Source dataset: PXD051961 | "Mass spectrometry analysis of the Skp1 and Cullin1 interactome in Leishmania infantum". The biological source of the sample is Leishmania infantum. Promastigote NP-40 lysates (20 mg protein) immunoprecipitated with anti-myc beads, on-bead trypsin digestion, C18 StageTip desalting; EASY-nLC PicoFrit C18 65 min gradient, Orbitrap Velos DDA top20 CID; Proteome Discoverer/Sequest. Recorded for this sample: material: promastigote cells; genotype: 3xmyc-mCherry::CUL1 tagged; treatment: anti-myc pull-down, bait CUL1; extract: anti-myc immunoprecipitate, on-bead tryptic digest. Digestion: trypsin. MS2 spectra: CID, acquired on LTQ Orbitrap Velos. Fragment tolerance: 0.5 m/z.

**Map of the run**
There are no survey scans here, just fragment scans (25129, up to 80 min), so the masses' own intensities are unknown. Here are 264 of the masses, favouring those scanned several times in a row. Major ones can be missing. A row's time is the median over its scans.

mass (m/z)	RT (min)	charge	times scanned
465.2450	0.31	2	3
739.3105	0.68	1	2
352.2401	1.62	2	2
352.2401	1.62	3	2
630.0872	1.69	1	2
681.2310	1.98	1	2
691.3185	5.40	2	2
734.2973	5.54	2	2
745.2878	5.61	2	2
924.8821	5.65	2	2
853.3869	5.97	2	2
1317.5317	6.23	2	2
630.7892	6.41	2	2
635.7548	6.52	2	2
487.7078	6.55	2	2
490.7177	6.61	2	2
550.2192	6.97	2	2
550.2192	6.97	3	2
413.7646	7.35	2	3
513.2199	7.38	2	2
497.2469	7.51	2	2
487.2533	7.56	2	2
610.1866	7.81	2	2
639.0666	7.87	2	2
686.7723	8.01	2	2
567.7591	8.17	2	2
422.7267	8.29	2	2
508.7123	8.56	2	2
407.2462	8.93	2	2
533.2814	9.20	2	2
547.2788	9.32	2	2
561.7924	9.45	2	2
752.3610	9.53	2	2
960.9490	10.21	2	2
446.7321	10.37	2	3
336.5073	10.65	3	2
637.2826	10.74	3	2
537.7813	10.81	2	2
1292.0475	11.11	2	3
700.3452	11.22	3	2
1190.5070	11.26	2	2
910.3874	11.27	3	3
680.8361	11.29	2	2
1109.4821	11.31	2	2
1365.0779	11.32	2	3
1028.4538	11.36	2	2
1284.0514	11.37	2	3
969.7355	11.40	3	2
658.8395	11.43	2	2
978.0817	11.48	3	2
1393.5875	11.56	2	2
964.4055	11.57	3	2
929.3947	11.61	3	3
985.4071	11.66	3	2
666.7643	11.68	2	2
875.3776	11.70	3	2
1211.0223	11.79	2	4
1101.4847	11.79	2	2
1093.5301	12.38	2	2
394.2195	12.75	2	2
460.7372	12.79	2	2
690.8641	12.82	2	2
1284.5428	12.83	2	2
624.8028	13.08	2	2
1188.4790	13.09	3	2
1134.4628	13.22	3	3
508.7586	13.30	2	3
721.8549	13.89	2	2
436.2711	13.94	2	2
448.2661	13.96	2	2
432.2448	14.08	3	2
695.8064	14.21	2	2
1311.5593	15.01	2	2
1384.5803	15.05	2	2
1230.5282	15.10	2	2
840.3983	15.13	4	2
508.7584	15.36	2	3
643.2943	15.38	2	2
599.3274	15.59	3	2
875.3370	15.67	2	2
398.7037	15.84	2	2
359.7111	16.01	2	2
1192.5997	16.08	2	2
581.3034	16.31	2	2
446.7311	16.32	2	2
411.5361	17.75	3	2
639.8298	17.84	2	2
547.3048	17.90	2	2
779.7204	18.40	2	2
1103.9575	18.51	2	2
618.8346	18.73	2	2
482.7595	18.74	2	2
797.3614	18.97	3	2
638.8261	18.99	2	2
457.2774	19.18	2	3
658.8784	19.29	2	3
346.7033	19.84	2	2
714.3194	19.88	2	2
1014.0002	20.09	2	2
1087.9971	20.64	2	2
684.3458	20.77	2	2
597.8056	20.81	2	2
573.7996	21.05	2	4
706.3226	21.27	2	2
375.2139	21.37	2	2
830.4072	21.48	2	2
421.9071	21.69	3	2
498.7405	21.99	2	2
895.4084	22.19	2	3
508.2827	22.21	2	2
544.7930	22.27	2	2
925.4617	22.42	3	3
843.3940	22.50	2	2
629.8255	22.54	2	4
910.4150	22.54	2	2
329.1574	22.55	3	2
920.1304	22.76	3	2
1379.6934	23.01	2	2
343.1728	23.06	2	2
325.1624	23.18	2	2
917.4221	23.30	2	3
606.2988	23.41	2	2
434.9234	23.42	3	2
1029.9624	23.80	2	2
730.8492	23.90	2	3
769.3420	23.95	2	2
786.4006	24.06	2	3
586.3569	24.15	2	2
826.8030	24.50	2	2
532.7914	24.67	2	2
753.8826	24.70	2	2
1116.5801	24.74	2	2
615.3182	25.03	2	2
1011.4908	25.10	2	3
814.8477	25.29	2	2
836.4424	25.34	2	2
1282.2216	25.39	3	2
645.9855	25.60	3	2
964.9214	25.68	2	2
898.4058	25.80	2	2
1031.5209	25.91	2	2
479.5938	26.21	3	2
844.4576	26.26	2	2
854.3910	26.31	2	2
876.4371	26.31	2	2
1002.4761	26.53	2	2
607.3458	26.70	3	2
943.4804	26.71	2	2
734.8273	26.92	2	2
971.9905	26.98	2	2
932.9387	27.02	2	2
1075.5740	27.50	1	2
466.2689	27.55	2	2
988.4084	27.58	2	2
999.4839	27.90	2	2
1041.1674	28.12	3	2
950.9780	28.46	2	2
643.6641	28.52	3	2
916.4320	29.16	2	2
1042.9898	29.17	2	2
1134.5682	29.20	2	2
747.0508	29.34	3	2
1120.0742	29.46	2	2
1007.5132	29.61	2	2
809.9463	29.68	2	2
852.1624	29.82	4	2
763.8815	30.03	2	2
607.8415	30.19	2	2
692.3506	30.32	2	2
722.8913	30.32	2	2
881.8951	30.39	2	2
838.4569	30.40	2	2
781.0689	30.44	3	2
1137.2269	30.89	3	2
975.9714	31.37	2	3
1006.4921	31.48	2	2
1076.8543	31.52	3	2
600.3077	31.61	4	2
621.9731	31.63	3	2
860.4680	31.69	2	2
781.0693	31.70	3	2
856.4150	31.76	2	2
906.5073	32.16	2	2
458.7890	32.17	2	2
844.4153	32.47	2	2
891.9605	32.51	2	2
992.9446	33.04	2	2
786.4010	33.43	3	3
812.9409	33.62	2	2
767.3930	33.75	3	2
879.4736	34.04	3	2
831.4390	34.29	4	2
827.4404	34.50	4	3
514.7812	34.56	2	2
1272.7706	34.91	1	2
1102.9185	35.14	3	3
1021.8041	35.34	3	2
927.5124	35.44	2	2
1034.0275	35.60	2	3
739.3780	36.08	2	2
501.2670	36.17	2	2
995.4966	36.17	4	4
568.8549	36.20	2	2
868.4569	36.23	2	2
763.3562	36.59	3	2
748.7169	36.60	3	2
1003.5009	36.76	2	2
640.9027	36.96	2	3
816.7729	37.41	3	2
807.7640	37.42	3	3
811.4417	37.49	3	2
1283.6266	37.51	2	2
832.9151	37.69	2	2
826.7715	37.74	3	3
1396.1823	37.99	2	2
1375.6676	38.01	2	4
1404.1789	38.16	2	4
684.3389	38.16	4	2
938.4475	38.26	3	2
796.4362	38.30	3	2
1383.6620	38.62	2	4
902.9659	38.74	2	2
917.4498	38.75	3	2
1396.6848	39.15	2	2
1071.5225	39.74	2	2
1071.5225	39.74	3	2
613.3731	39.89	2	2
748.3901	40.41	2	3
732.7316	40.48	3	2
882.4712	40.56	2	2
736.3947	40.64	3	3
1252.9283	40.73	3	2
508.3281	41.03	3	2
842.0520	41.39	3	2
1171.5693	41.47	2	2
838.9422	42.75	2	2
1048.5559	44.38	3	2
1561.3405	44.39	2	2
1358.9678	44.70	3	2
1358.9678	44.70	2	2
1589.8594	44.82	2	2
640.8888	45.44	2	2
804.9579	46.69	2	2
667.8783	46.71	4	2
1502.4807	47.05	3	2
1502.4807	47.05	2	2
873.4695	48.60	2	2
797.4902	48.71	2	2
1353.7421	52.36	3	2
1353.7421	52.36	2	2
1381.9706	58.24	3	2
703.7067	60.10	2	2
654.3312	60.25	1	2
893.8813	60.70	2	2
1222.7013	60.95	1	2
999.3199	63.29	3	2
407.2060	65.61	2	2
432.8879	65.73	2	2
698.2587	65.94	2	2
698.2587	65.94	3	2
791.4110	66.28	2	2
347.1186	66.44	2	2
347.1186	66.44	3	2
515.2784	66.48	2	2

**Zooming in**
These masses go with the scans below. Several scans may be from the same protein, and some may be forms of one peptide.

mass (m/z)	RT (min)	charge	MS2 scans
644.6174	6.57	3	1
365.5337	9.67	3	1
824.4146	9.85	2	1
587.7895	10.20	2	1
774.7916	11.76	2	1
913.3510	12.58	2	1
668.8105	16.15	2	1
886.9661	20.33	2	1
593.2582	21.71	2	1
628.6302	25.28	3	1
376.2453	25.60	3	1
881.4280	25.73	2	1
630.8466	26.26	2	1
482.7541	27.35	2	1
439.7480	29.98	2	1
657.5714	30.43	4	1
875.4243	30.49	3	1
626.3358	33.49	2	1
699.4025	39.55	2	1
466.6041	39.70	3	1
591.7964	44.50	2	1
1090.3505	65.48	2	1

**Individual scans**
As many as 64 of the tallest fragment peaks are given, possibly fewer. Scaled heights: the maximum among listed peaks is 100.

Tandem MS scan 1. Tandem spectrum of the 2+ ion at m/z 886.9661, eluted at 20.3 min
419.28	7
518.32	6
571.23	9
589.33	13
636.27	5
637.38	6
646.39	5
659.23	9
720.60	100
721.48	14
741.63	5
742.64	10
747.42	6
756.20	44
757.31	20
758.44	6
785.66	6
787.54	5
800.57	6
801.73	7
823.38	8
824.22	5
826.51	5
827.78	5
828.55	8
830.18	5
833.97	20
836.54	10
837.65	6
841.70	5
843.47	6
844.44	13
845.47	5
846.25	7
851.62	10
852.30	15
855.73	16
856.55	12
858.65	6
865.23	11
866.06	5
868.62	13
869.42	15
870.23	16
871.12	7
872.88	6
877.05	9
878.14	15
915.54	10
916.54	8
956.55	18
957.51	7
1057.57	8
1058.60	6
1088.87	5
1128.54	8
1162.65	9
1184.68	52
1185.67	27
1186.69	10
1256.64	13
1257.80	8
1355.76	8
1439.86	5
First choice: YVAPSAPTASAPSAVVER 0.90
Annotation:
419.28	7	?
518.32	6	b(5)
571.23	9	b(6)-H2O
589.33	13	b(6)
636.27	5	?
637.38	6	?
646.39	5	?
659.23	9	?
720.60	100	y(15) 2+
721.48	14	?
741.63	5	?
742.64	10	?
747.42	6	?
756.20	44	y(16) 2+
757.31	20	?
758.44	6	?
785.66	6	?
787.54	5	b(8)
800.57	6	?
801.73	7	?
823.38	8	?
824.22	5	?
826.51	5	?
827.78	5	?
828.55	8	y(8)
830.18	5	?
833.97	20	?
836.54	10	?
837.65	6	?
841.70	5	?
843.47	6	?
844.44	13	?
845.47	5	?
846.25	7	?
851.62	10	?
852.30	15	?
855.73	16	?
856.55	12	?
858.65	6	b(9)
865.23	11	?
866.06	5	?
868.62	13	?
869.42	15	?
870.23	16	?
871.12	7	?
872.88	6	?
877.05	9	?
878.14	15	precursor-H2O 2+
915.54	10	y(9)
916.54	8	?
956.55	18	?
957.51	7	?
1057.57	8	?
1058.60	6	?
1088.87	5	?
1128.54	8	?
1162.65	9	?
1184.68	52	y(12)
1185.67	27	y(12) isotope
1186.69	10	?
1256.64	13	?
1257.80	8	?
1355.76	8	?
1439.86	5	y(15)

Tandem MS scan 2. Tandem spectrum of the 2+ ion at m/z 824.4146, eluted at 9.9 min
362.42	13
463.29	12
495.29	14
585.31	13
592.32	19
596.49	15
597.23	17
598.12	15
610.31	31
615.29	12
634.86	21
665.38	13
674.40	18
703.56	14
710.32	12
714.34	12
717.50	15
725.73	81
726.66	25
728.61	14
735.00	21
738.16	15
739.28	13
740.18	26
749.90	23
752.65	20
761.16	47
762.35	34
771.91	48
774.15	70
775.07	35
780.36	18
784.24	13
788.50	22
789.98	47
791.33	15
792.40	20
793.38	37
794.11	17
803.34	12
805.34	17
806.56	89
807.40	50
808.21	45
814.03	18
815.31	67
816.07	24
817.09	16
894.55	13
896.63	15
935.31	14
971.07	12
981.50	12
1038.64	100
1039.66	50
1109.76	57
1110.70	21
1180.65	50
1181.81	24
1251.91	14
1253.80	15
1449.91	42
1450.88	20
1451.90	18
First choice: TPPTAAAGSAASTTTTNK 0.99
Annotation:
362.42	13	y(3)
463.29	12	y(4)
495.29	14	?
585.31	13	?
592.32	19	b(7)-H2O
596.49	15	?
597.23	17	?
598.12	15	?
610.31	31	b(7)
615.29	12	?
634.86	21	?
665.38	13	y(6)
674.40	18	?
703.56	14	?
710.32	12	?
714.34	12	?
717.50	15	?
725.73	81	y(16) 2+
726.66	25	?
728.61	14	?
735.00	21	?
738.16	15	?
739.28	13	?
740.18	26	?
749.90	23	?
752.65	20	y(7)
761.16	47	?
762.35	34	?
771.91	48	?
774.15	70	y(17) 2+
775.07	35	?
780.36	18	?
784.24	13	?
788.50	22	?
789.98	47	?
791.33	15	?
792.40	20	?
793.38	37	?
794.11	17	?
803.34	12	?
805.34	17	?
806.56	89	?
807.40	50	?
808.21	45	?
814.03	18	?
815.31	67	precursor-H2O 2+
816.07	24	?
817.09	16	?
894.55	13	y(9)
896.63	15	b(11)
935.31	14	?
971.07	12	?
981.50	12	y(10)
1038.64	100	y(11)
1039.66	50	y(11) isotope
1109.76	57	y(12)
1110.70	21	y(12) isotope
1180.65	50	y(13)
1181.81	24	y(13) isotope
1251.91	14	y(14)
1253.80	15	?
1449.91	42	y(16)
1450.88	20	y(16) isotope
1451.90	18	?

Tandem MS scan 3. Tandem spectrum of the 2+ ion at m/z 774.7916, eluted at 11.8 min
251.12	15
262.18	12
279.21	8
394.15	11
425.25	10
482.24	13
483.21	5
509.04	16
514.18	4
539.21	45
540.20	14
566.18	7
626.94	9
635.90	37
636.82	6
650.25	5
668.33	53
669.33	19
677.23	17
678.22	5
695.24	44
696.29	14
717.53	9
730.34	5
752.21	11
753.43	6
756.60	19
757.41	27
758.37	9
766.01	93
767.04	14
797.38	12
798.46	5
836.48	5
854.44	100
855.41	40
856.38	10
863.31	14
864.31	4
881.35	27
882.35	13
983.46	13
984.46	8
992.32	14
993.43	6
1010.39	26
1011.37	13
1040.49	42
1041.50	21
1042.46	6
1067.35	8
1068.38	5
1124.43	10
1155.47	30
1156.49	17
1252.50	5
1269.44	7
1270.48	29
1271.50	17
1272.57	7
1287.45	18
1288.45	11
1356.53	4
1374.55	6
First choice: DYDDGEGEEGGYSR 0.99
Annotation:
251.12	15	a(2)
262.18	12	y(2)
279.21	8	b(2)
394.15	11	b(3)
425.25	10	y(3)
482.24	13	y(4)
483.21	5	y(4) isotope
509.04	16	b(4)
514.18	4	?
539.21	45	y(5)
540.20	14	y(5) isotope
566.18	7	b(5)
626.94	9	y(12)-H2O 2+
635.90	37	y(12) 2+
636.82	6	?
650.25	5	y(6)-H2O
668.33	53	y(6)
669.33	19	y(6) isotope
677.23	17	b(6)-H2O
678.22	5	?
695.24	44	b(6)
696.29	14	b(6) isotope
717.53	9	y(13) 2+
730.34	5	?
752.21	11	b(7)
753.43	6	?
756.60	19	?
757.41	27	?
758.37	9	?
766.01	93	precursor-H2O 2+
767.04	14	?
797.38	12	y(7)
798.46	5	y(7) isotope
836.48	5	y(8)-H2O
854.44	100	y(8)
855.41	40	y(8) isotope
856.38	10	?
863.31	14	b(8)-H2O
864.31	4	?
881.35	27	b(8)
882.35	13	b(8) isotope
983.46	13	y(9)
984.46	8	y(9) isotope
992.32	14	b(9)-H2O
993.43	6	b(9)-H2O isotope
1010.39	26	b(9)
1011.37	13	b(9) isotope
1040.49	42	y(10)
1041.50	21	y(10) isotope
1042.46	6	?
1067.35	8	b(10)
1068.38	5	b(10) isotope
1124.43	10	b(11)
1155.47	30	y(11)
1156.49	17	y(11) isotope
1252.50	5	y(12)-H2O
1269.44	7	b(12)-H2O
1270.48	29	y(12)
1271.50	17	y(12) isotope
1272.57	7	?
1287.45	18	b(12)
1288.45	11	b(12) isotope
1356.53	4	b(13)-H2O
1374.55	6	b(13)

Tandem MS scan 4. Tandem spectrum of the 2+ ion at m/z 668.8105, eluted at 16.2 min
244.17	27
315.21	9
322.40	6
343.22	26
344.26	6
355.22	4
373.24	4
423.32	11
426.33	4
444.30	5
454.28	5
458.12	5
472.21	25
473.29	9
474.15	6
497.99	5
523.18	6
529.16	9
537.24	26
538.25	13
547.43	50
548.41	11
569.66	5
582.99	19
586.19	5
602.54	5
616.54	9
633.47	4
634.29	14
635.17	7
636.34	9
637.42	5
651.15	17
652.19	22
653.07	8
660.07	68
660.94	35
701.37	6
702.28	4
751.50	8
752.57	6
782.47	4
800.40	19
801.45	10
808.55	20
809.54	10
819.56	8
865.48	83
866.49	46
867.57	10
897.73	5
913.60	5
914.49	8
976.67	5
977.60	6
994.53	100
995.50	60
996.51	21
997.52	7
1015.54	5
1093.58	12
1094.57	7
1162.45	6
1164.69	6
First choice: DGAVEGGDVNTFR 0.99
Annotation:
244.17	27	b(3)
315.21	9	a(4)
322.40	6	?
343.22	26	b(4)
344.26	6	?
355.22	4	?
373.24	4	?
423.32	11	y(3)
426.33	4	?
444.30	5	a(5)
454.28	5	b(5)-H2O
458.12	5	?
472.21	25	b(5)
473.29	9	b(5) isotope
474.15	6	?
497.99	5	y(9) 2+
523.18	6	?
529.16	9	b(6)
537.24	26	y(4)
538.25	13	?
547.43	50	y(10) 2+
548.41	11	?
569.66	5	?
582.99	19	y(11) 2+
586.19	5	b(7)
602.54	5	?
616.54	9	?
633.47	4	?
634.29	14	?
635.17	7	?
636.34	9	y(5)
637.42	5	y(5) isotope
651.15	17	?
652.19	22	?
653.07	8	?
660.07	68	precursor-H2O 2+
660.94	35	?
701.37	6	b(8)
702.28	4	?
751.50	8	y(6)
752.57	6	?
782.47	4	b(9)-H2O
800.40	19	b(9)
801.45	10	b(9) isotope
808.55	20	y(7)
809.54	10	y(7) isotope
819.56	8	?
865.48	83	y(8)
866.49	46	y(8) isotope
867.57	10	?
897.73	5	?
913.60	5	?
914.49	8	b(10)
976.67	5	?
977.60	6	?
994.53	100	y(9)
995.50	60	y(9) isotope
996.51	21	?
997.52	7	?
1015.54	5	b(11)
1093.58	12	y(10)
1094.57	7	y(10) isotope
1162.45	6	b(12)
1164.69	6	y(11)

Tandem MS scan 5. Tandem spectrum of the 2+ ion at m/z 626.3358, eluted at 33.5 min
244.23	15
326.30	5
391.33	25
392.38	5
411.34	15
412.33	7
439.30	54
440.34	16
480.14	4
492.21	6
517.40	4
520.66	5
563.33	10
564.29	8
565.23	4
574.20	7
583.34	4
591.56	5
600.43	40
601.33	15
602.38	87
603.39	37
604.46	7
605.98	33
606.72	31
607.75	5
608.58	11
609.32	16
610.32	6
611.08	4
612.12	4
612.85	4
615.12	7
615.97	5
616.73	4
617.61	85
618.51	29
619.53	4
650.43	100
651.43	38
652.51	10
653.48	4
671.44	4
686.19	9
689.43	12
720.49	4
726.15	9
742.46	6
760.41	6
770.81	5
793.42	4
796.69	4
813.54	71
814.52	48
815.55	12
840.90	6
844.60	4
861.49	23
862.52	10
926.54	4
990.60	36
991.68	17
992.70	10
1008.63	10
First choice: [Gln->pyro-Glu]-QTLLYSATFPK 0.99
Annotation:
244.23	15	y(2)
326.30	5	b(3)
391.33	25	y(3)
392.38	5	y(3) isotope
411.34	15	a(4)
412.33	7	?
439.30	54	b(4)
440.34	16	b(4) isotope
480.14	4	?
492.21	6	y(4)
517.40	4	?
520.66	5	?
563.33	10	y(5)
564.29	8	?
565.23	4	?
574.20	7	?
583.34	4	?
591.56	5	?
600.43	40	?
601.33	15	?
602.38	87	b(5)
603.39	37	b(5) isotope
604.46	7	?
605.98	33	?
606.72	31	?
607.75	5	?
608.58	11	?
609.32	16	?
610.32	6	?
611.08	4	?
612.12	4	?
612.85	4	?
615.12	7	?
615.97	5	?
616.73	4	?
617.61	85	precursor-H2O 2+
618.51	29	?
619.53	4	?
650.43	100	y(6)
651.43	38	y(6) isotope
652.51	10	?
653.48	4	?
671.44	4	b(6)-H2O
686.19	9	?
689.43	12	b(6)
720.49	4	?
726.15	9	?
742.46	6	b(7)-H2O
760.41	6	b(7)
770.81	5	?
793.42	4	?
796.69	4	?
813.54	71	y(7)
814.52	48	y(7) isotope
815.55	12	?
840.90	6	?
844.60	4	?
861.49	23	b(8)
862.52	10	b(8) isotope
926.54	4	y(8)
990.60	36	b(9)-H2O
991.68	17	b(9)-H2O isotope
992.70	10	?
1008.63	10	b(9)

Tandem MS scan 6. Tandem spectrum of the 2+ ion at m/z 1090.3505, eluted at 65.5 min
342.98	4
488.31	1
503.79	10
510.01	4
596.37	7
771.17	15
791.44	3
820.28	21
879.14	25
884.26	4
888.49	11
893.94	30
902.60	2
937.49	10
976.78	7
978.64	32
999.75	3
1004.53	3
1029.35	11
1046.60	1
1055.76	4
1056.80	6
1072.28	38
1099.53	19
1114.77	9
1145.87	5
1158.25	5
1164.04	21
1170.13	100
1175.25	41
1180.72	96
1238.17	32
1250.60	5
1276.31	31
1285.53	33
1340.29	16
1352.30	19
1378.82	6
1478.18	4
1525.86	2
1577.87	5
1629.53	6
First choice: no peptide assigned

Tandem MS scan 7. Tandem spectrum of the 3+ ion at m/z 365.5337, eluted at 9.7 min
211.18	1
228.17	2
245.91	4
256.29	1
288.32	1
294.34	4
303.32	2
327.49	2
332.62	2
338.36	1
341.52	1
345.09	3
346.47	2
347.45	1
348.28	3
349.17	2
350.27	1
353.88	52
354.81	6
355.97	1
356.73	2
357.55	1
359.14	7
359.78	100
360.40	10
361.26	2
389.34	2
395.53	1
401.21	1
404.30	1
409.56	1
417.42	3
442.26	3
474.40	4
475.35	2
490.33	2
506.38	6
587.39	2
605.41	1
First choice: KSPEYTTLR 0.80
Annotation:
211.18	1	?
228.17	2	?
245.91	4	y(4) 2+
256.29	1	?
288.32	1	?
294.34	4	?
303.32	2	b(5) 2+
327.49	2	?
332.62	2	?
338.36	1	?
341.52	1	?
345.09	3	?
346.47	2	?
347.45	1	?
348.28	3	?
349.17	2	?
350.27	1	?
353.88	52	b(6) 2+
354.81	6	?
355.97	1	?
356.73	2	?
357.55	1	?
359.14	7	?
359.78	100	precursor-H2O 3+
360.40	10	?
361.26	2	?
389.34	2	y(3)
395.53	1	?
401.21	1	?
404.30	1	?
409.56	1	?
417.42	3	?
442.26	3	b(4)
474.40	4	?
475.35	2	?
490.33	2	?
506.38	6	?
587.39	2	b(5)-H2O
605.41	1	?

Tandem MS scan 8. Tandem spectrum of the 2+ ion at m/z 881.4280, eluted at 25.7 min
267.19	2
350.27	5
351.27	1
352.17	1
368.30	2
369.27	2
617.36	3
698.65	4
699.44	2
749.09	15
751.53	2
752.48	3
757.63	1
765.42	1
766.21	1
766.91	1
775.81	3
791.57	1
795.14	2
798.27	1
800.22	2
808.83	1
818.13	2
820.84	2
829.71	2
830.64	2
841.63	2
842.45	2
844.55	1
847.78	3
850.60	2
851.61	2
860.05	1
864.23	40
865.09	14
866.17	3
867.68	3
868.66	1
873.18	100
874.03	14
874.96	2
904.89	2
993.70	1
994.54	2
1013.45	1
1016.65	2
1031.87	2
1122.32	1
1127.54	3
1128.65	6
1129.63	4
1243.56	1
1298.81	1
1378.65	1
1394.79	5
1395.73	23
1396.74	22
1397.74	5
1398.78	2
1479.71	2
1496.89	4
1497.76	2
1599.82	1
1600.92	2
First choice: EHTPGINFDQYEAIK 0.99
Annotation:
267.19	2	b(2)
350.27	5	b(3)-H2O
351.27	1	b(3)-H2O isotope
352.17	1	?
368.30	2	?
369.27	2	?
617.36	3	b(6)-H2O
698.65	4	?
699.44	2	?
749.09	15	?
751.53	2	y(6)
752.48	3	?
757.63	1	?
765.42	1	?
766.21	1	?
766.91	1	?
775.81	3	?
791.57	1	?
795.14	2	?
798.27	1	?
800.22	2	?
808.83	1	?
818.13	2	?
820.84	2	?
829.71	2	?
830.64	2	?
841.63	2	?
842.45	2	?
844.55	1	?
847.78	3	?
850.60	2	?
851.61	2	?
860.05	1	?
864.23	40	?
865.09	14	?
866.17	3	?
867.68	3	?
868.66	1	?
873.18	100	?
874.03	14	?
874.96	2	?
904.89	2	?
993.70	1	?
994.54	2	b(9)-NH3
1013.45	1	?
1016.65	2	?
1031.87	2	?
1122.32	1	?
1127.54	3	y(9)
1128.65	6	?
1129.63	4	?
1243.56	1	?
1298.81	1	?
1378.65	1	?
1394.79	5	y(12)
1395.73	23	?
1396.74	22	?
1397.74	5	?
1398.78	2	?
1479.71	2	?
1496.89	4	?
1497.76	2	?
1599.82	1	?
1600.92	2	?

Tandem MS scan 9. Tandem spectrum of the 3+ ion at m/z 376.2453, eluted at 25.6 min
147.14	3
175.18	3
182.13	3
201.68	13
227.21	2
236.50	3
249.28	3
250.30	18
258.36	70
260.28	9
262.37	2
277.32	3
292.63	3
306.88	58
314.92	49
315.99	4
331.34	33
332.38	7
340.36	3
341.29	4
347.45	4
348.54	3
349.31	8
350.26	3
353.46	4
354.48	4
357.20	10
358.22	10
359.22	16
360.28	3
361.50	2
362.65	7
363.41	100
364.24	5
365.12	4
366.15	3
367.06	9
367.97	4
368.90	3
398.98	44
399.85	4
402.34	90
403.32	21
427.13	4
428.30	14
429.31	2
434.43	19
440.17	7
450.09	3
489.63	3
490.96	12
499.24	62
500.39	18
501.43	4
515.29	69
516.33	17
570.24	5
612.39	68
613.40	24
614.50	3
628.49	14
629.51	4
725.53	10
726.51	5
First choice: KIDAALIAAIK 0.99
Annotation:
147.14	3	y(1)
175.18	3	?
182.13	3	?
201.68	13	y(4) 2+
227.21	2	?
236.50	3	?
249.28	3	?
250.30	18	b(5) 2+
258.36	70	y(5) 2+
260.28	9	y(2)
262.37	2	?
277.32	3	?
292.63	3	?
306.88	58	b(6) 2+
314.92	49	y(6) 2+
315.99	4	?
331.34	33	y(3)
332.38	7	?
340.36	3	?
341.29	4	?
347.45	4	?
348.54	3	?
349.31	8	?
350.26	3	?
353.46	4	?
354.48	4	?
357.20	10	b(3)
358.22	10	?
359.22	16	?
360.28	3	?
361.50	2	?
362.65	7	?
363.41	100	b(7) 2+
364.24	5	?
365.12	4	?
366.15	3	?
367.06	9	?
367.97	4	?
368.90	3	?
398.98	44	b(8) 2+
399.85	4	?
402.34	90	y(4)
403.32	21	y(4) isotope
427.13	4	?
428.30	14	b(4)
429.31	2	b(4) isotope
434.43	19	b(9) 2+ or y(9)-H2O 2+
440.17	7	?
450.09	3	?
489.63	3	?
490.96	12	b(10) 2+ or y(10)-H2O 2+
499.24	62	b(5)
500.39	18	b(5) isotope
501.43	4	?
515.29	69	y(5)
516.33	17	y(5) isotope
570.24	5	?
612.39	68	b(6)
613.40	24	b(6) isotope
614.50	3	?
628.49	14	y(6)
629.51	4	y(6) isotope
725.53	10	b(7)
726.51	5	b(7) isotope

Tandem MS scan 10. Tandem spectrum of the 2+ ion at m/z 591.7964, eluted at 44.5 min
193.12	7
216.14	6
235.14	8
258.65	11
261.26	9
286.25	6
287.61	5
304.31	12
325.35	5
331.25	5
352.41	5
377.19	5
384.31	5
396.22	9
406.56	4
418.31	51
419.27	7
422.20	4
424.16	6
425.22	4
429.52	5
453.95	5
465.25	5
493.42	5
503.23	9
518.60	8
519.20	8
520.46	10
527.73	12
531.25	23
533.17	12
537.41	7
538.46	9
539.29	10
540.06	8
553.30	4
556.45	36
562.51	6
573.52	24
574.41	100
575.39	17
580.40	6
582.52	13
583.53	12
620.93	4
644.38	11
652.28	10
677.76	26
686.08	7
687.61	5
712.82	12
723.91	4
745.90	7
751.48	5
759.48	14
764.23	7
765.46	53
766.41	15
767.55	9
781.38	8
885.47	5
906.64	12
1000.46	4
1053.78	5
First choice: [Acetyl]-SFFDLLNER 0.99
Annotation:
193.12	7	?
216.14	6	?
235.14	8	?
258.65	11	?
261.26	9	?
286.25	6	y(2)-H2O
287.61	5	?
304.31	12	y(2)
325.35	5	?
331.25	5	?
352.41	5	?
377.19	5	?
384.31	5	?
396.22	9	a(3)
406.56	4	?
418.31	51	y(3)
419.27	7	y(3) isotope
422.20	4	?
424.16	6	b(3)
425.22	4	?
429.52	5	?
453.95	5	y(7) 2+
465.25	5	?
493.42	5	?
503.23	9	?
518.60	8	?
519.20	8	?
520.46	10	?
527.73	12	y(8) 2+
531.25	23	y(4)
533.17	12	?
537.41	7	?
538.46	9	?
539.29	10	b(4)
540.06	8	?
553.30	4	?
556.45	36	?
562.51	6	?
573.52	24	?
574.41	100	?
575.39	17	?
580.40	6	?
582.52	13	?
583.53	12	?
620.93	4	?
644.38	11	y(5)
652.28	10	b(5)
677.76	26	?
686.08	7	?
687.61	5	?
712.82	12	?
723.91	4	?
745.90	7	?
751.48	5	?
759.48	14	y(6)
764.23	7	?
765.46	53	b(6)
766.41	15	b(6) isotope
767.55	9	?
781.38	8	?
885.47	5	?
906.64	12	y(7)
1000.46	4	?
1053.78	5	y(8)

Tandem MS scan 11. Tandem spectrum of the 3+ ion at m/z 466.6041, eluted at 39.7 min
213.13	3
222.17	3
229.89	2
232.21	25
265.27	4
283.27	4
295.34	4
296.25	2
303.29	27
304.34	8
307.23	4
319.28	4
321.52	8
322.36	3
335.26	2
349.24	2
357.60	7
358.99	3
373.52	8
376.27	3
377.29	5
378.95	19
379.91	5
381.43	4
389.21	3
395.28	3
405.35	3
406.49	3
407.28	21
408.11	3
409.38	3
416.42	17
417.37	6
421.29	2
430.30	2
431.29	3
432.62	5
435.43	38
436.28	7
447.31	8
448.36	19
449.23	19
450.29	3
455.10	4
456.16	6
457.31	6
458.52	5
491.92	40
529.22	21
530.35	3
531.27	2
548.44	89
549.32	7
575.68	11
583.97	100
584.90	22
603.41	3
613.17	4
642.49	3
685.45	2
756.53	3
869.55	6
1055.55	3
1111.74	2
First choice: SC[Carbamidomethyl]APGVIAIILAGR 0.99
Annotation:
213.13	3	?
222.17	3	?
229.89	2	?
232.21	25	y(2)
265.27	4	y(5) 2+
283.27	4	?
295.34	4	?
296.25	2	?
303.29	27	y(3)
304.34	8	?
307.23	4	?
319.28	4	b(3)
321.52	8	?
322.36	3	?
335.26	2	?
349.24	2	?
357.60	7	?
358.99	3	?
373.52	8	?
376.27	3	?
377.29	5	?
378.95	19	b(8) 2+
379.91	5	?
381.43	4	?
389.21	3	?
395.28	3	?
405.35	3	?
406.49	3	?
407.28	21	?
408.11	3	?
409.38	3	?
416.42	17	y(4)
417.37	6	y(4) isotope
421.29	2	?
430.30	2	?
431.29	3	?
432.62	5	?
435.43	38	b(9) 2+
436.28	7	?
447.31	8	?
448.36	19	?
449.23	19	?
450.29	3	?
455.10	4	?
456.16	6	?
457.31	6	?
458.52	5	?
491.92	40	y(10) 2+ or b(10) 2+
529.22	21	?
530.35	3	?
531.27	2	?
548.44	89	b(11) 2+
549.32	7	?
575.68	11	?
583.97	100	b(12) 2+
584.90	22	?
603.41	3	?
613.17	4	?
642.49	3	y(6)
685.45	2	b(7)
756.53	3	b(8)
869.55	6	b(9)
1055.55	3	?
1111.74	2	?

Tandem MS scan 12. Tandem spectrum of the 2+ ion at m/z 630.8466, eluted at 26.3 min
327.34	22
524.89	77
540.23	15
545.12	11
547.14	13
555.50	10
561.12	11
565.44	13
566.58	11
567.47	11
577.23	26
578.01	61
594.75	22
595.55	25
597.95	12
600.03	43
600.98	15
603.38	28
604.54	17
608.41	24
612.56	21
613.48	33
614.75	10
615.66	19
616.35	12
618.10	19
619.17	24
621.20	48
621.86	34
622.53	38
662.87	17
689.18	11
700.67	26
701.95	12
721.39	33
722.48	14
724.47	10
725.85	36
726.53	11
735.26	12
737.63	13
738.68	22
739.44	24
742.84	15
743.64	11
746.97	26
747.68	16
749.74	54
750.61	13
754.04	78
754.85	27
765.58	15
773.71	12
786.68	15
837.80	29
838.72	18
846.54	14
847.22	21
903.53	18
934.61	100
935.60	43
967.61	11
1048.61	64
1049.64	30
First choice: VLNPIAIDDYK 0.98
Annotation:
327.34	22	b(3)
524.89	77	y(9) 2+
540.23	15	y(4)
545.12	11	?
547.14	13	?
555.50	10	?
561.12	11	?
565.44	13	?
566.58	11	?
567.47	11	?
577.23	26	?
578.01	61	?
594.75	22	?
595.55	25	?
597.95	12	?
600.03	43	?
600.98	15	?
603.38	28	?
604.54	17	?
608.41	24	b(6)
612.56	21	?
613.48	33	?
614.75	10	?
615.66	19	?
616.35	12	?
618.10	19	?
619.17	24	?
621.20	48	?
621.86	34	precursor-H2O 2+
622.53	38	?
662.87	17	?
689.18	11	?
700.67	26	?
701.95	12	?
721.39	33	b(7)
722.48	14	b(7) isotope
724.47	10	y(6)
725.85	36	?
726.53	11	?
735.26	12	?
737.63	13	?
738.68	22	?
739.44	24	?
742.84	15	?
743.64	11	?
746.97	26	?
747.68	16	?
749.74	54	?
750.61	13	?
754.04	78	?
754.85	27	?
765.58	15	?
773.71	12	?
786.68	15	?
837.80	29	?
838.72	18	?
846.54	14	?
847.22	21	?
903.53	18	?
934.61	100	y(8)
935.60	43	y(8) isotope
967.61	11	?
1048.61	64	y(9)
1049.64	30	y(9) isotope

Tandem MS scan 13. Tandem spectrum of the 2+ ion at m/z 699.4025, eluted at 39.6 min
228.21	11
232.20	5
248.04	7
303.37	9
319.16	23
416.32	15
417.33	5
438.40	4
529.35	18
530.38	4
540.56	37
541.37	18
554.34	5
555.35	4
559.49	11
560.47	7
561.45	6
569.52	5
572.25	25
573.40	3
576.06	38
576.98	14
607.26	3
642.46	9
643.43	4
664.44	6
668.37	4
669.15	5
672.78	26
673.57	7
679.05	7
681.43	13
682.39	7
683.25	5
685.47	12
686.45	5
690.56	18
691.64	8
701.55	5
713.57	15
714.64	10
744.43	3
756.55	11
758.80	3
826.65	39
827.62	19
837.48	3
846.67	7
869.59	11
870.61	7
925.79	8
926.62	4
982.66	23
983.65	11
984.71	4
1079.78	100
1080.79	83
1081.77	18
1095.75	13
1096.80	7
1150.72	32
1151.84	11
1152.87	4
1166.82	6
Same neutral mass as scan 11, in a different charge state and at about the same time. Recurring here: that scan's b(3), b(7), b(8), b(9), y(2), y(3) and y(6).
First choice: SC[Carbamidomethyl]APGVIAIILAGR 0.99
Annotation:
228.21	11	?
232.20	5	y(2)
248.04	7	b(2)
303.37	9	y(3)
319.16	23	b(3)
416.32	15	y(4) or b(4)
417.33	5	?
438.40	4	?
529.35	18	y(5)
530.38	4	y(5) isotope
540.56	37	y(11) 2+
541.37	18	?
554.34	5	b(6)-H2O
555.35	4	?
559.49	11	?
560.47	7	?
561.45	6	?
569.52	5	?
572.25	25	b(6)
573.40	3	b(6) isotope
576.06	38	y(12) 2+
576.98	14	?
607.26	3	?
642.46	9	y(6)
643.43	4	y(6) isotope
664.44	6	?
668.37	4	?
669.15	5	?
672.78	26	?
673.57	7	?
679.05	7	?
681.43	13	?
682.39	7	?
683.25	5	?
685.47	12	b(7)
686.45	5	b(7) isotope
690.56	18	precursor-H2O 2+
691.64	8	?
701.55	5	?
713.57	15	y(7)
714.64	10	?
744.43	3	?
756.55	11	b(8)
758.80	3	?
826.65	39	y(8)
827.62	19	y(8) isotope
837.48	3	?
846.67	7	?
869.59	11	b(9)
870.61	7	b(9) isotope
925.79	8	y(9)
926.62	4	y(9) isotope
982.66	23	b(10) or y(10)
983.65	11	?
984.71	4	?
1079.78	100	y(11)
1080.79	83	y(11) isotope
1081.77	18	?
1095.75	13	b(11)
1096.80	7	b(11) isotope
1150.72	32	y(12)
1151.84	11	y(12) isotope
1152.87	4	?
1166.82	6	b(12)

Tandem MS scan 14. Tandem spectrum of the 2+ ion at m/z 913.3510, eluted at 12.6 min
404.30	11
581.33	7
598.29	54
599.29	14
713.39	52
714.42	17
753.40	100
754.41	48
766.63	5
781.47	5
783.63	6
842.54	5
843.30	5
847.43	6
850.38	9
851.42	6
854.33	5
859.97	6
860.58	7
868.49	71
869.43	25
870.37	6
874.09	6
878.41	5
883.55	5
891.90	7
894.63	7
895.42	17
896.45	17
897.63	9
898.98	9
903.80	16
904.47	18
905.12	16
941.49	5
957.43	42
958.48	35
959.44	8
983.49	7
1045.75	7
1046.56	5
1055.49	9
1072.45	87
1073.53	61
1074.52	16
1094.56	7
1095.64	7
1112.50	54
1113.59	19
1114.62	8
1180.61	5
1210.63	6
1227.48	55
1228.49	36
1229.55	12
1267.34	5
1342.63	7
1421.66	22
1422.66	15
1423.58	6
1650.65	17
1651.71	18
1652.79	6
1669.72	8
First choice: RYYDDEDDYGEGGDR selected as M+1 0.99
Annotation:
404.30	11	y(4)
581.33	7	b(4)-NH3
598.29	54	b(4)
599.29	14	b(4) isotope
713.39	52	b(5)
714.42	17	b(5) isotope
753.40	100	y(7)
754.41	48	y(7) isotope
766.63	5	?
781.47	5	?
783.63	6	?
842.54	5	b(6)
843.30	5	?
847.43	6	?
850.38	9	y(8)-H2O
851.42	6	?
854.33	5	?
859.97	6	?
860.58	7	?
868.49	71	y(8)
869.43	25	y(8) isotope
870.37	6	?
874.09	6	?
878.41	5	?
883.55	5	?
891.90	7	?
894.63	7	?
895.42	17	?
896.45	17	?
897.63	9	?
898.98	9	?
903.80	16	precursor-H2O 2+
904.47	18	?
905.12	16	?
941.49	5	?
957.43	42	b(7)
958.48	35	?
959.44	8	?
983.49	7	y(9)
1045.75	7	?
1046.56	5	?
1055.49	9	b(8)-NH3
1072.45	87	b(8)
1073.53	61	b(8) isotope
1074.52	16	?
1094.56	7	y(10)-H2O
1095.64	7	?
1112.50	54	y(10)
1113.59	19	y(10) isotope
1114.62	8	?
1180.61	5	?
1210.63	6	?
1227.48	55	y(11)
1228.49	36	y(11) isotope
1229.55	12	?
1267.34	5	?
1342.63	7	y(12)
1421.66	22	b(11)
1422.66	15	b(11) isotope
1423.58	6	?
1650.65	17	b(14)
1651.71	18	b(14) isotope
1652.79	6	?
1669.72	8	?

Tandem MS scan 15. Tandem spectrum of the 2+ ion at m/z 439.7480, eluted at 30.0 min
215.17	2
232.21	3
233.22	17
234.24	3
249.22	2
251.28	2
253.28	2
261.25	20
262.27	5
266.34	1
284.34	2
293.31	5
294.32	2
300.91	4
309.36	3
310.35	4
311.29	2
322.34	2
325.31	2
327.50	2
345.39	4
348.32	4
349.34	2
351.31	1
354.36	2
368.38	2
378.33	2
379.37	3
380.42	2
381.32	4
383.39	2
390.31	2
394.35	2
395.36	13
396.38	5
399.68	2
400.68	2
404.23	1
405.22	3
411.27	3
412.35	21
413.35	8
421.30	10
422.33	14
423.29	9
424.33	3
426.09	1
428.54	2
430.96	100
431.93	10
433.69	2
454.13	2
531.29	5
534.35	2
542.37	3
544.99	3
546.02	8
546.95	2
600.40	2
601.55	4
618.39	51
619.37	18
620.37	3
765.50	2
First choice: LFSWLGR 0.95
Annotation:
215.17	2	?
232.21	3	y(2)
233.22	17	a(2)
234.24	3	?
249.22	2	?
251.28	2	?
253.28	2	?
261.25	20	b(2)
262.27	5	?
266.34	1	?
284.34	2	?
293.31	5	?
294.32	2	?
300.91	4	?
309.36	3	?
310.35	4	?
311.29	2	?
322.34	2	?
325.31	2	?
327.50	2	?
345.39	4	y(3)
348.32	4	b(3)
349.34	2	?
351.31	1	?
354.36	2	?
368.38	2	?
378.33	2	?
379.37	3	?
380.42	2	?
381.32	4	?
383.39	2	?
390.31	2	?
394.35	2	?
395.36	13	?
396.38	5	?
399.68	2	?
400.68	2	?
404.23	1	?
405.22	3	?
411.27	3	?
412.35	21	?
413.35	8	?
421.30	10	?
422.33	14	?
423.29	9	?
424.33	3	?
426.09	1	?
428.54	2	?
430.96	100	precursor-H2O 2+
431.93	10	?
433.69	2	?
454.13	2	?
531.29	5	y(4)
534.35	2	?
542.37	3	?
544.99	3	?
546.02	8	?
546.95	2	?
600.40	2	y(5)-H2O
601.55	4	?
618.39	51	y(5)
619.37	18	y(5) isotope
620.37	3	?
765.50	2	y(6)

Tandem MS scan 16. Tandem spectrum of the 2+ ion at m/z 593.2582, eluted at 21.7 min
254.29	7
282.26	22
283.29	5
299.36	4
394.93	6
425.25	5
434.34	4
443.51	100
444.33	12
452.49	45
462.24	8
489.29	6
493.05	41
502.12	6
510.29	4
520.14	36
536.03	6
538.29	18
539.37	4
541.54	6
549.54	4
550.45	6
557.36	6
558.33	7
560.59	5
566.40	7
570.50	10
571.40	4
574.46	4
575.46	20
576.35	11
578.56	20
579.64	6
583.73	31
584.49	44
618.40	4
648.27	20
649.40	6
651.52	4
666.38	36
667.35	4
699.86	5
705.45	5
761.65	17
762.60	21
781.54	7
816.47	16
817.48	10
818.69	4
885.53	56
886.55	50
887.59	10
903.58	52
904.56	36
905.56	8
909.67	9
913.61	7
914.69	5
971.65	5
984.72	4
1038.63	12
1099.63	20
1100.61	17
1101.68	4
First choice: YFNIQDQEE 0.98
Annotation:
254.29	7	?
282.26	22	?
283.29	5	?
299.36	4	?
394.93	6	?
425.25	5	b(3)
434.34	4	?
443.51	100	?
444.33	12	?
452.49	45	?
462.24	8	?
489.29	6	?
493.05	41	?
502.12	6	y(4)-H2O
510.29	4	a(4)
520.14	36	y(4)
536.03	6	?
538.29	18	b(4)
539.37	4	b(4) isotope
541.54	6	?
549.54	4	?
550.45	6	?
557.36	6	?
558.33	7	?
560.59	5	?
566.40	7	?
570.50	10	?
571.40	4	?
574.46	4	?
575.46	20	?
576.35	11	?
578.56	20	?
579.64	6	?
583.73	31	?
584.49	44	precursor-H2O 2+
618.40	4	?
648.27	20	y(5)
649.40	6	?
651.52	4	?
666.38	36	b(5)
667.35	4	b(5) isotope
699.86	5	?
705.45	5	?
761.65	17	y(6)
762.60	21	?
781.54	7	b(6)
816.47	16	?
817.48	10	?
818.69	4	?
885.53	56	?
886.55	50	?
887.59	10	?
903.58	52	?
904.56	36	?
905.56	8	?
909.67	9	b(7)
913.61	7	?
914.69	5	?
971.65	5	?
984.72	4	?
1038.63	12	b(8)
1099.63	20	?
1100.61	17	?
1101.68	4	?

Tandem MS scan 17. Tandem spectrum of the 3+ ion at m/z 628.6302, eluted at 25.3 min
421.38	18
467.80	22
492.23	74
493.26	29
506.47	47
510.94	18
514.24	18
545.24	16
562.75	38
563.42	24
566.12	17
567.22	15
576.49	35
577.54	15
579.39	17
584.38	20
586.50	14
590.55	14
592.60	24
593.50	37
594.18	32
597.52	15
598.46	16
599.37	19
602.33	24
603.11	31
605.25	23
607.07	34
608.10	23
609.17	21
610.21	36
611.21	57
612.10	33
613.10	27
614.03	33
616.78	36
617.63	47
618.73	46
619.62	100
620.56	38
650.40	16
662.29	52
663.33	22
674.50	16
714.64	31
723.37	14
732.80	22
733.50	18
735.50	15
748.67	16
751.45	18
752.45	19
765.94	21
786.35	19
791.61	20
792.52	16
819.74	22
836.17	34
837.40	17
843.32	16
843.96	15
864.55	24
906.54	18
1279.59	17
First choice: no confident match

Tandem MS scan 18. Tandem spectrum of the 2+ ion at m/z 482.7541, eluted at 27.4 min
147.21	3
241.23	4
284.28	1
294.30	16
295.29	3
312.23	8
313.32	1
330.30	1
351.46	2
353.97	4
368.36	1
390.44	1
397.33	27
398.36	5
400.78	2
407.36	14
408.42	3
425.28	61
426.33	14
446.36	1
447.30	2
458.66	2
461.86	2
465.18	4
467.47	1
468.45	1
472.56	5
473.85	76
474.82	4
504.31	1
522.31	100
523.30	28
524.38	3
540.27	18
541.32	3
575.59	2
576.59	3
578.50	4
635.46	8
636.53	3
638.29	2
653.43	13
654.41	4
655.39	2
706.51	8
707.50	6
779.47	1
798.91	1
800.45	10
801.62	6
First choice: EEALDIFK 0.99
Annotation:
147.21	3	y(1)
241.23	4	b(2)-H2O
284.28	1	?
294.30	16	y(2)
295.29	3	?
312.23	8	b(3)-H2O
313.32	1	?
330.30	1	?
351.46	2	?
353.97	4	y(6) 2+
368.36	1	?
390.44	1	?
397.33	27	?
398.36	5	?
400.78	2	?
407.36	14	y(3)
408.42	3	y(3) isotope
425.28	61	b(4)-H2O
426.33	14	b(4)-H2O isotope
446.36	1	?
447.30	2	?
458.66	2	?
461.86	2	?
465.18	4	?
467.47	1	?
468.45	1	?
472.56	5	?
473.85	76	precursor-H2O 2+
474.82	4	?
504.31	1	?
522.31	100	y(4)
523.30	28	y(4) isotope
524.38	3	?
540.27	18	b(5)-H2O
541.32	3	?
575.59	2	?
576.59	3	?
578.50	4	?
635.46	8	y(5)
636.53	3	y(5) isotope
638.29	2	?
653.43	13	b(6)-H2O
654.41	4	?
655.39	2	?
706.51	8	y(6)
707.50	6	?
779.47	1	?
798.91	1	?
800.45	10	b(7)-H2O
801.62	6	b(7)-H2O isotope

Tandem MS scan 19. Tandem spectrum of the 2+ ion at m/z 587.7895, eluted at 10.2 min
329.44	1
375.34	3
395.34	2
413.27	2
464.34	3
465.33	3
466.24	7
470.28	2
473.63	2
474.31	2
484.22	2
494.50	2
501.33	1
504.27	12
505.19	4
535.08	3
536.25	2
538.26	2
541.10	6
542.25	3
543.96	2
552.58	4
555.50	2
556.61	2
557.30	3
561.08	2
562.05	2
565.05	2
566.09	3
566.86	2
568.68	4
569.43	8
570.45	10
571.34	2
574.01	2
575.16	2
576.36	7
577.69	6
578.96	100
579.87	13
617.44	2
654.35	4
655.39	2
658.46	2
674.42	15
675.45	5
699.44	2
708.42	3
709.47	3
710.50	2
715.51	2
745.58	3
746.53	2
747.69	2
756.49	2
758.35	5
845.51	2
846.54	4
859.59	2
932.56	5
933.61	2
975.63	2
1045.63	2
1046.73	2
First choice: QAETAGIEAER 0.99
Annotation:
329.44	1	?
375.34	3	y(3)
395.34	2	?
413.27	2	?
464.34	3	?
465.33	3	?
466.24	7	?
470.28	2	?
473.63	2	?
474.31	2	?
484.22	2	b(5)-NH3
494.50	2	?
501.33	1	?
504.27	12	y(4)
505.19	4	y(4) isotope
535.08	3	?
536.25	2	?
538.26	2	?
541.10	6	?
542.25	3	?
543.96	2	?
552.58	4	?
555.50	2	?
556.61	2	?
557.30	3	?
561.08	2	?
562.05	2	?
565.05	2	?
566.09	3	?
566.86	2	?
568.68	4	?
569.43	8	?
570.45	10	?
571.34	2	?
574.01	2	?
575.16	2	?
576.36	7	?
577.69	6	?
578.96	100	precursor-H2O 2+
579.87	13	?
617.44	2	?
654.35	4	b(7)-NH3
655.39	2	b(7)-NH3 isotope
658.46	2	?
674.42	15	y(6)
675.45	5	y(6) isotope
699.44	2	?
708.42	3	?
709.47	3	?
710.50	2	?
715.51	2	?
745.58	3	y(7)
746.53	2	y(7) isotope
747.69	2	?
756.49	2	?
758.35	5	?
845.51	2	?
846.54	4	y(8)
859.59	2	?
932.56	5	?
933.61	2	?
975.63	2	y(9)
1045.63	2	?
1046.73	2	?

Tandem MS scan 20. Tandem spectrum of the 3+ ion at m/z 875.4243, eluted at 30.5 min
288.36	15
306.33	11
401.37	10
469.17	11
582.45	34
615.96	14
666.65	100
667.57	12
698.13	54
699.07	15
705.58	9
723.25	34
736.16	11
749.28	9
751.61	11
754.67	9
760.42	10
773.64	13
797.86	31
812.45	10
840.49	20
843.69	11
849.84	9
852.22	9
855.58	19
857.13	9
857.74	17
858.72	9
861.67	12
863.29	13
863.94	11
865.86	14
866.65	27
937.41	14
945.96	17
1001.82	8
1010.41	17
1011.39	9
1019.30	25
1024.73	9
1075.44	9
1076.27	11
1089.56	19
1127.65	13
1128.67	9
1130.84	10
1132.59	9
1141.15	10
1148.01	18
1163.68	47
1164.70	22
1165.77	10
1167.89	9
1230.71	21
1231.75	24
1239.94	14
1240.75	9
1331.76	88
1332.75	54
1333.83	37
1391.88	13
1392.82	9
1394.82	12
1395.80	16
Against scan 8, this peptide measures about 862.41 Da heavier. Recurring here: scan 8's y(6), y(9) and y(12).
First choice: SEEEIFKEHTPGINFDQYEAIK 0.99
Annotation:
288.36	15	?
306.33	11	?
401.37	10	?
469.17	11	?
582.45	34	?
615.96	14	b(10) 2+
666.65	100	?
667.57	12	?
698.13	54	y(12) 2+
699.07	15	?
705.58	9	?
723.25	34	?
736.16	11	?
749.28	9	b(13) 2+
751.61	11	y(6)
754.67	9	?
760.42	10	?
773.64	13	?
797.86	31	?
812.45	10	?
840.49	20	?
843.69	11	?
849.84	9	?
852.22	9	?
855.58	19	?
857.13	9	?
857.74	17	?
858.72	9	?
861.67	12	?
863.29	13	b(7)
863.94	11	?
865.86	14	?
866.65	27	y(7)
937.41	14	b(16) 2+
945.96	17	y(16) 2+
1001.82	8	b(17) 2+
1010.41	17	?
1011.39	9	?
1019.30	25	y(17) 2+
1024.73	9	?
1075.44	9	y(18) 2+
1076.27	11	?
1089.56	19	?
1127.65	13	y(9)
1128.67	9	y(9) isotope
1130.84	10	?
1132.59	9	?
1141.15	10	?
1148.01	18	b(19) 2+
1163.68	47	?
1164.70	22	?
1165.77	10	?
1167.89	9	?
1230.71	21	b(10) or b(21)-H2O 2+
1231.75	24	?
1239.94	14	b(21) 2+
1240.75	9	?
1331.76	88	?
1332.75	54	?
1333.83	37	?
1391.88	13	?
1392.82	9	?
1394.82	12	y(12)
1395.80	16	?

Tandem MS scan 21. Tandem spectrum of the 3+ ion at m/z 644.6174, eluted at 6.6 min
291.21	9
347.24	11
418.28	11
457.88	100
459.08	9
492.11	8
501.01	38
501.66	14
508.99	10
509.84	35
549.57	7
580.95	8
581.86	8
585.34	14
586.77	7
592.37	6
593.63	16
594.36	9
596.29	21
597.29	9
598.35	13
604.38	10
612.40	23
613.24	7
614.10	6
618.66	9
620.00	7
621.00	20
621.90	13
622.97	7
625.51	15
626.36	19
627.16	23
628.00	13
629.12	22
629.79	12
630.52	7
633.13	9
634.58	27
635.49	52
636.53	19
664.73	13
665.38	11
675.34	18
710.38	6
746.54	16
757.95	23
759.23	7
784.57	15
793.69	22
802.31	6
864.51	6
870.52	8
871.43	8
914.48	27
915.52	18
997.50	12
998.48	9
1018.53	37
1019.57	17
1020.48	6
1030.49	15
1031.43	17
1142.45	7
First choice: ETRDEDNASPAAADAAGDR 0.90
Annotation:
291.21	9	?
347.24	11	y(3)
418.28	11	y(4)
457.88	100	y(10) 2+
459.08	9	?
492.11	8	?
501.01	38	?
501.66	14	y(11) 2+
508.99	10	?
509.84	35	b(9) 2+
549.57	7	b(10)-H2O 2+
580.95	8	?
581.86	8	?
585.34	14	?
586.77	7	?
592.37	6	?
593.63	16	?
594.36	9	?
596.29	21	?
597.29	9	?
598.35	13	?
604.38	10	y(6)
612.40	23	?
613.24	7	?
614.10	6	?
618.66	9	?
620.00	7	?
621.00	20	?
621.90	13	?
622.97	7	?
625.51	15	?
626.36	19	?
627.16	23	?
628.00	13	?
629.12	22	?
629.79	12	?
630.52	7	?
633.13	9	?
634.58	27	?
635.49	52	?
636.53	19	?
664.73	13	?
665.38	11	?
675.34	18	y(7)
710.38	6	?
746.54	16	y(8) or b(6)
757.95	23	b(15) 2+
759.23	7	?
784.57	15	b(16)-H2O 2+
793.69	22	b(16) 2+
802.31	6	?
864.51	6	?
870.52	8	b(18)-H2O 2+
871.43	8	?
914.48	27	y(10)
915.52	18	y(10) isotope
997.50	12	?
998.48	9	?
1018.53	37	b(9)
1019.57	17	b(9) isotope
1020.48	6	?
1030.49	15	?
1031.43	17	?
1142.45	7	?

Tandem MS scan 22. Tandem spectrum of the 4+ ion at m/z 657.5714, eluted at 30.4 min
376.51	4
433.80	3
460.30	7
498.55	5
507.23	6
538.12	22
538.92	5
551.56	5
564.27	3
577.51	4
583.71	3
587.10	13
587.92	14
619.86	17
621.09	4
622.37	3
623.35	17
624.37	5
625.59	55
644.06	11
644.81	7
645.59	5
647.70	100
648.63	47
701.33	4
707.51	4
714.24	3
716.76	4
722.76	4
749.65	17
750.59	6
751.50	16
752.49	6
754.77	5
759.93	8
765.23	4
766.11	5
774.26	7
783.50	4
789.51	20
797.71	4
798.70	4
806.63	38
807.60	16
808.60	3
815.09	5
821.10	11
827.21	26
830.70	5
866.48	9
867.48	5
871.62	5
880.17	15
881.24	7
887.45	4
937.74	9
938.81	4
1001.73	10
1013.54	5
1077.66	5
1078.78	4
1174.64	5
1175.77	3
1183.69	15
First choice: SEEEIFKEHTPGINFDQYEAIK selected as M+3 0.95 or SEEEIFKEHTPGIN[Deamidated]FDQYEAIK selected as M+2 0.05
The extra dalton could be deamidation or an isotope peak.
Annotation (top candidate):
376.51	4	?
433.80	3	?
460.30	7	y(4)
498.55	5	?
507.23	6	y(8) 2+
538.12	22	b(14) 3+
538.92	5	?
551.56	5	?
564.27	3	y(9) 2+
577.51	4	?
583.71	3	?
587.10	13	b(15) 3+
587.92	14	?
619.86	17	?
621.09	4	?
622.37	3	?
623.35	17	y(5)
624.37	5	y(5) isotope
625.59	55	b(16) 3+
644.06	11	?
644.81	7	?
645.59	5	?
647.70	100	?
648.63	47	?
701.33	4	?
707.51	4	?
714.24	3	?
716.76	4	?
722.76	4	?
749.65	17	b(13) 2+
750.59	6	?
751.50	16	y(6)
752.49	6	y(6) isotope
754.77	5	?
759.93	8	?
765.23	4	?
766.11	5	?
774.26	7	?
783.50	4	?
789.51	20	?
797.71	4	?
798.70	4	?
806.63	38	b(14) 2+
807.60	16	?
808.60	3	?
815.09	5	?
821.10	11	?
827.21	26	?
830.70	5	?
866.48	9	y(7)
867.48	5	y(7) isotope
871.62	5	?
880.17	15	b(15) 2+
881.24	7	?
887.45	4	?
937.74	9	b(16) 2+
938.81	4	?
1001.73	10	b(17) 2+
1013.54	5	y(8)
1077.66	5	?
1078.78	4	?
1174.64	5	?
1175.77	3	?
1183.69	15	?

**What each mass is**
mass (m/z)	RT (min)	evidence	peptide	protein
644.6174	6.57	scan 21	ETRDEDNASPAAADAAGDR	Probable eukaryotic initiation factor 4A (A4IBK1)
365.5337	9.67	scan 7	KSPEYTTLR (uncertain)	60S ribosomal protein L6 (A0A6L0WWK5), if the peptide is right
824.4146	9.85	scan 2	TPPTAAAGSAASTTTTNK	U3 small nucleolar RNA-associated protein 6 N-terminal domain-containing protein (A4IB97)
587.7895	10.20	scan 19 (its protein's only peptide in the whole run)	QAETAGIEAER	Vacuolar_ATP_synthase_subunit_d_-_putative (A0A6L0XUU9) (rests on one peptide)
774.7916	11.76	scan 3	DYDDGEGEEGGYSR	Probable eukaryotic initiation factor 4A (A4IBK1)
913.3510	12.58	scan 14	RYYDDEDDYGEGGDR selected as M+1	Probable eukaryotic initiation factor 4A (A4IBK1)
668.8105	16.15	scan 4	DGAVEGGDVNTFR	Probable eukaryotic initiation factor 4A (A4IBK1)
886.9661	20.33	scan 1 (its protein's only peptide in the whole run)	YVAPSAPTASAPSAVVER	Exosome_component_CSL4_-_putative (A0A6L0XE49) (rests on one peptide)
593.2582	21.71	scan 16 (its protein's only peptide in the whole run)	YFNIQDQEE	Large ribosomal subunit protein eL22 (A4IDM1) (rests on one peptide)
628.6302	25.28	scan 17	no label	-
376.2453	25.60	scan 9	KIDAALIAAIK	60S ribosomal protein L6 (A0A6L0WWK5)
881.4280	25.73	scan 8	EHTPGINFDQYEAIK	Probable eukaryotic initiation factor 4A (A0A6L0XLA9)
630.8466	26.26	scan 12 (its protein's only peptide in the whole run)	VLNPIAIDDYK	Hypothetical_protein_-_conserved (A0A6L0WRL0) (rests on one peptide)
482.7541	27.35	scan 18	EEALDIFK	Probable eukaryotic initiation factor 4A (A0A6L0XLA9)
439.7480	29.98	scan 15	LFSWLGR	U3 small nucleolar RNA-associated protein 6 N-terminal domain-containing protein (A4IB97)
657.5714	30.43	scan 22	SEEEIFKEHTPGINFDQYEAIK selected as M+3	Probable eukaryotic initiation factor 4A (A0A6L0XLA9)
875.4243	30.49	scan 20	SEEEIFKEHTPGINFDQYEAIK	Probable eukaryotic initiation factor 4A (A0A6L0XLA9)
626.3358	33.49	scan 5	[Gln->pyro-Glu]-QTLLYSATFPK	Probable eukaryotic initiation factor 4A (A0A6L0XLA9)
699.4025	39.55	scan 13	SC[Carbamidomethyl]APGVIAIILAGR	60S ribosomal protein L6 (A0A6L0WWK5)
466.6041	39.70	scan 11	SC[Carbamidomethyl]APGVIAIILAGR	60S ribosomal protein L6 (A0A6L0WWK5)
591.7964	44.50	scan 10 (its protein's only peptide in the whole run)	[Acetyl]-SFFDLLNER	Orotidine 5'-phosphate decarboxylase (A0A6L0X0X4) (rests on one peptide)
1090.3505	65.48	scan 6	no label	-

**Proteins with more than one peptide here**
- Scans 2 and 15: 2 peptides of U3 small nucleolar RNA-associated protein 6 N-terminal domain-containing protein (LINJ_35_1980, A4IB97). These scans cover residues 499-516 and 864-870 of its 1061 residues.
- Scans 3, 4, 14 and 21: 4 peptides of Probable eukaryotic initiation factor 4A (LINJ_35_3150, A4IBK1). These scans cover residues 17-29, 100-118, 238-251 and 277-291 of its 924 residues.
- Scans 5, 8, 18, 20 and 22: 4 peptides of Probable eukaryotic initiation factor 4A (LINF_320009100, A0A6L0XLA9). These scans cover residues 100-121, 324-334 and 427-434 of its 614 residues.
- Scans 9, 11 and 13: 2 peptides of 60S ribosomal protein L6 (LINF_150018200, A0A6L0WWK5). These scans cover residues 32-45 and 156-166 of its 195 residues. Scan 7 may belong here too.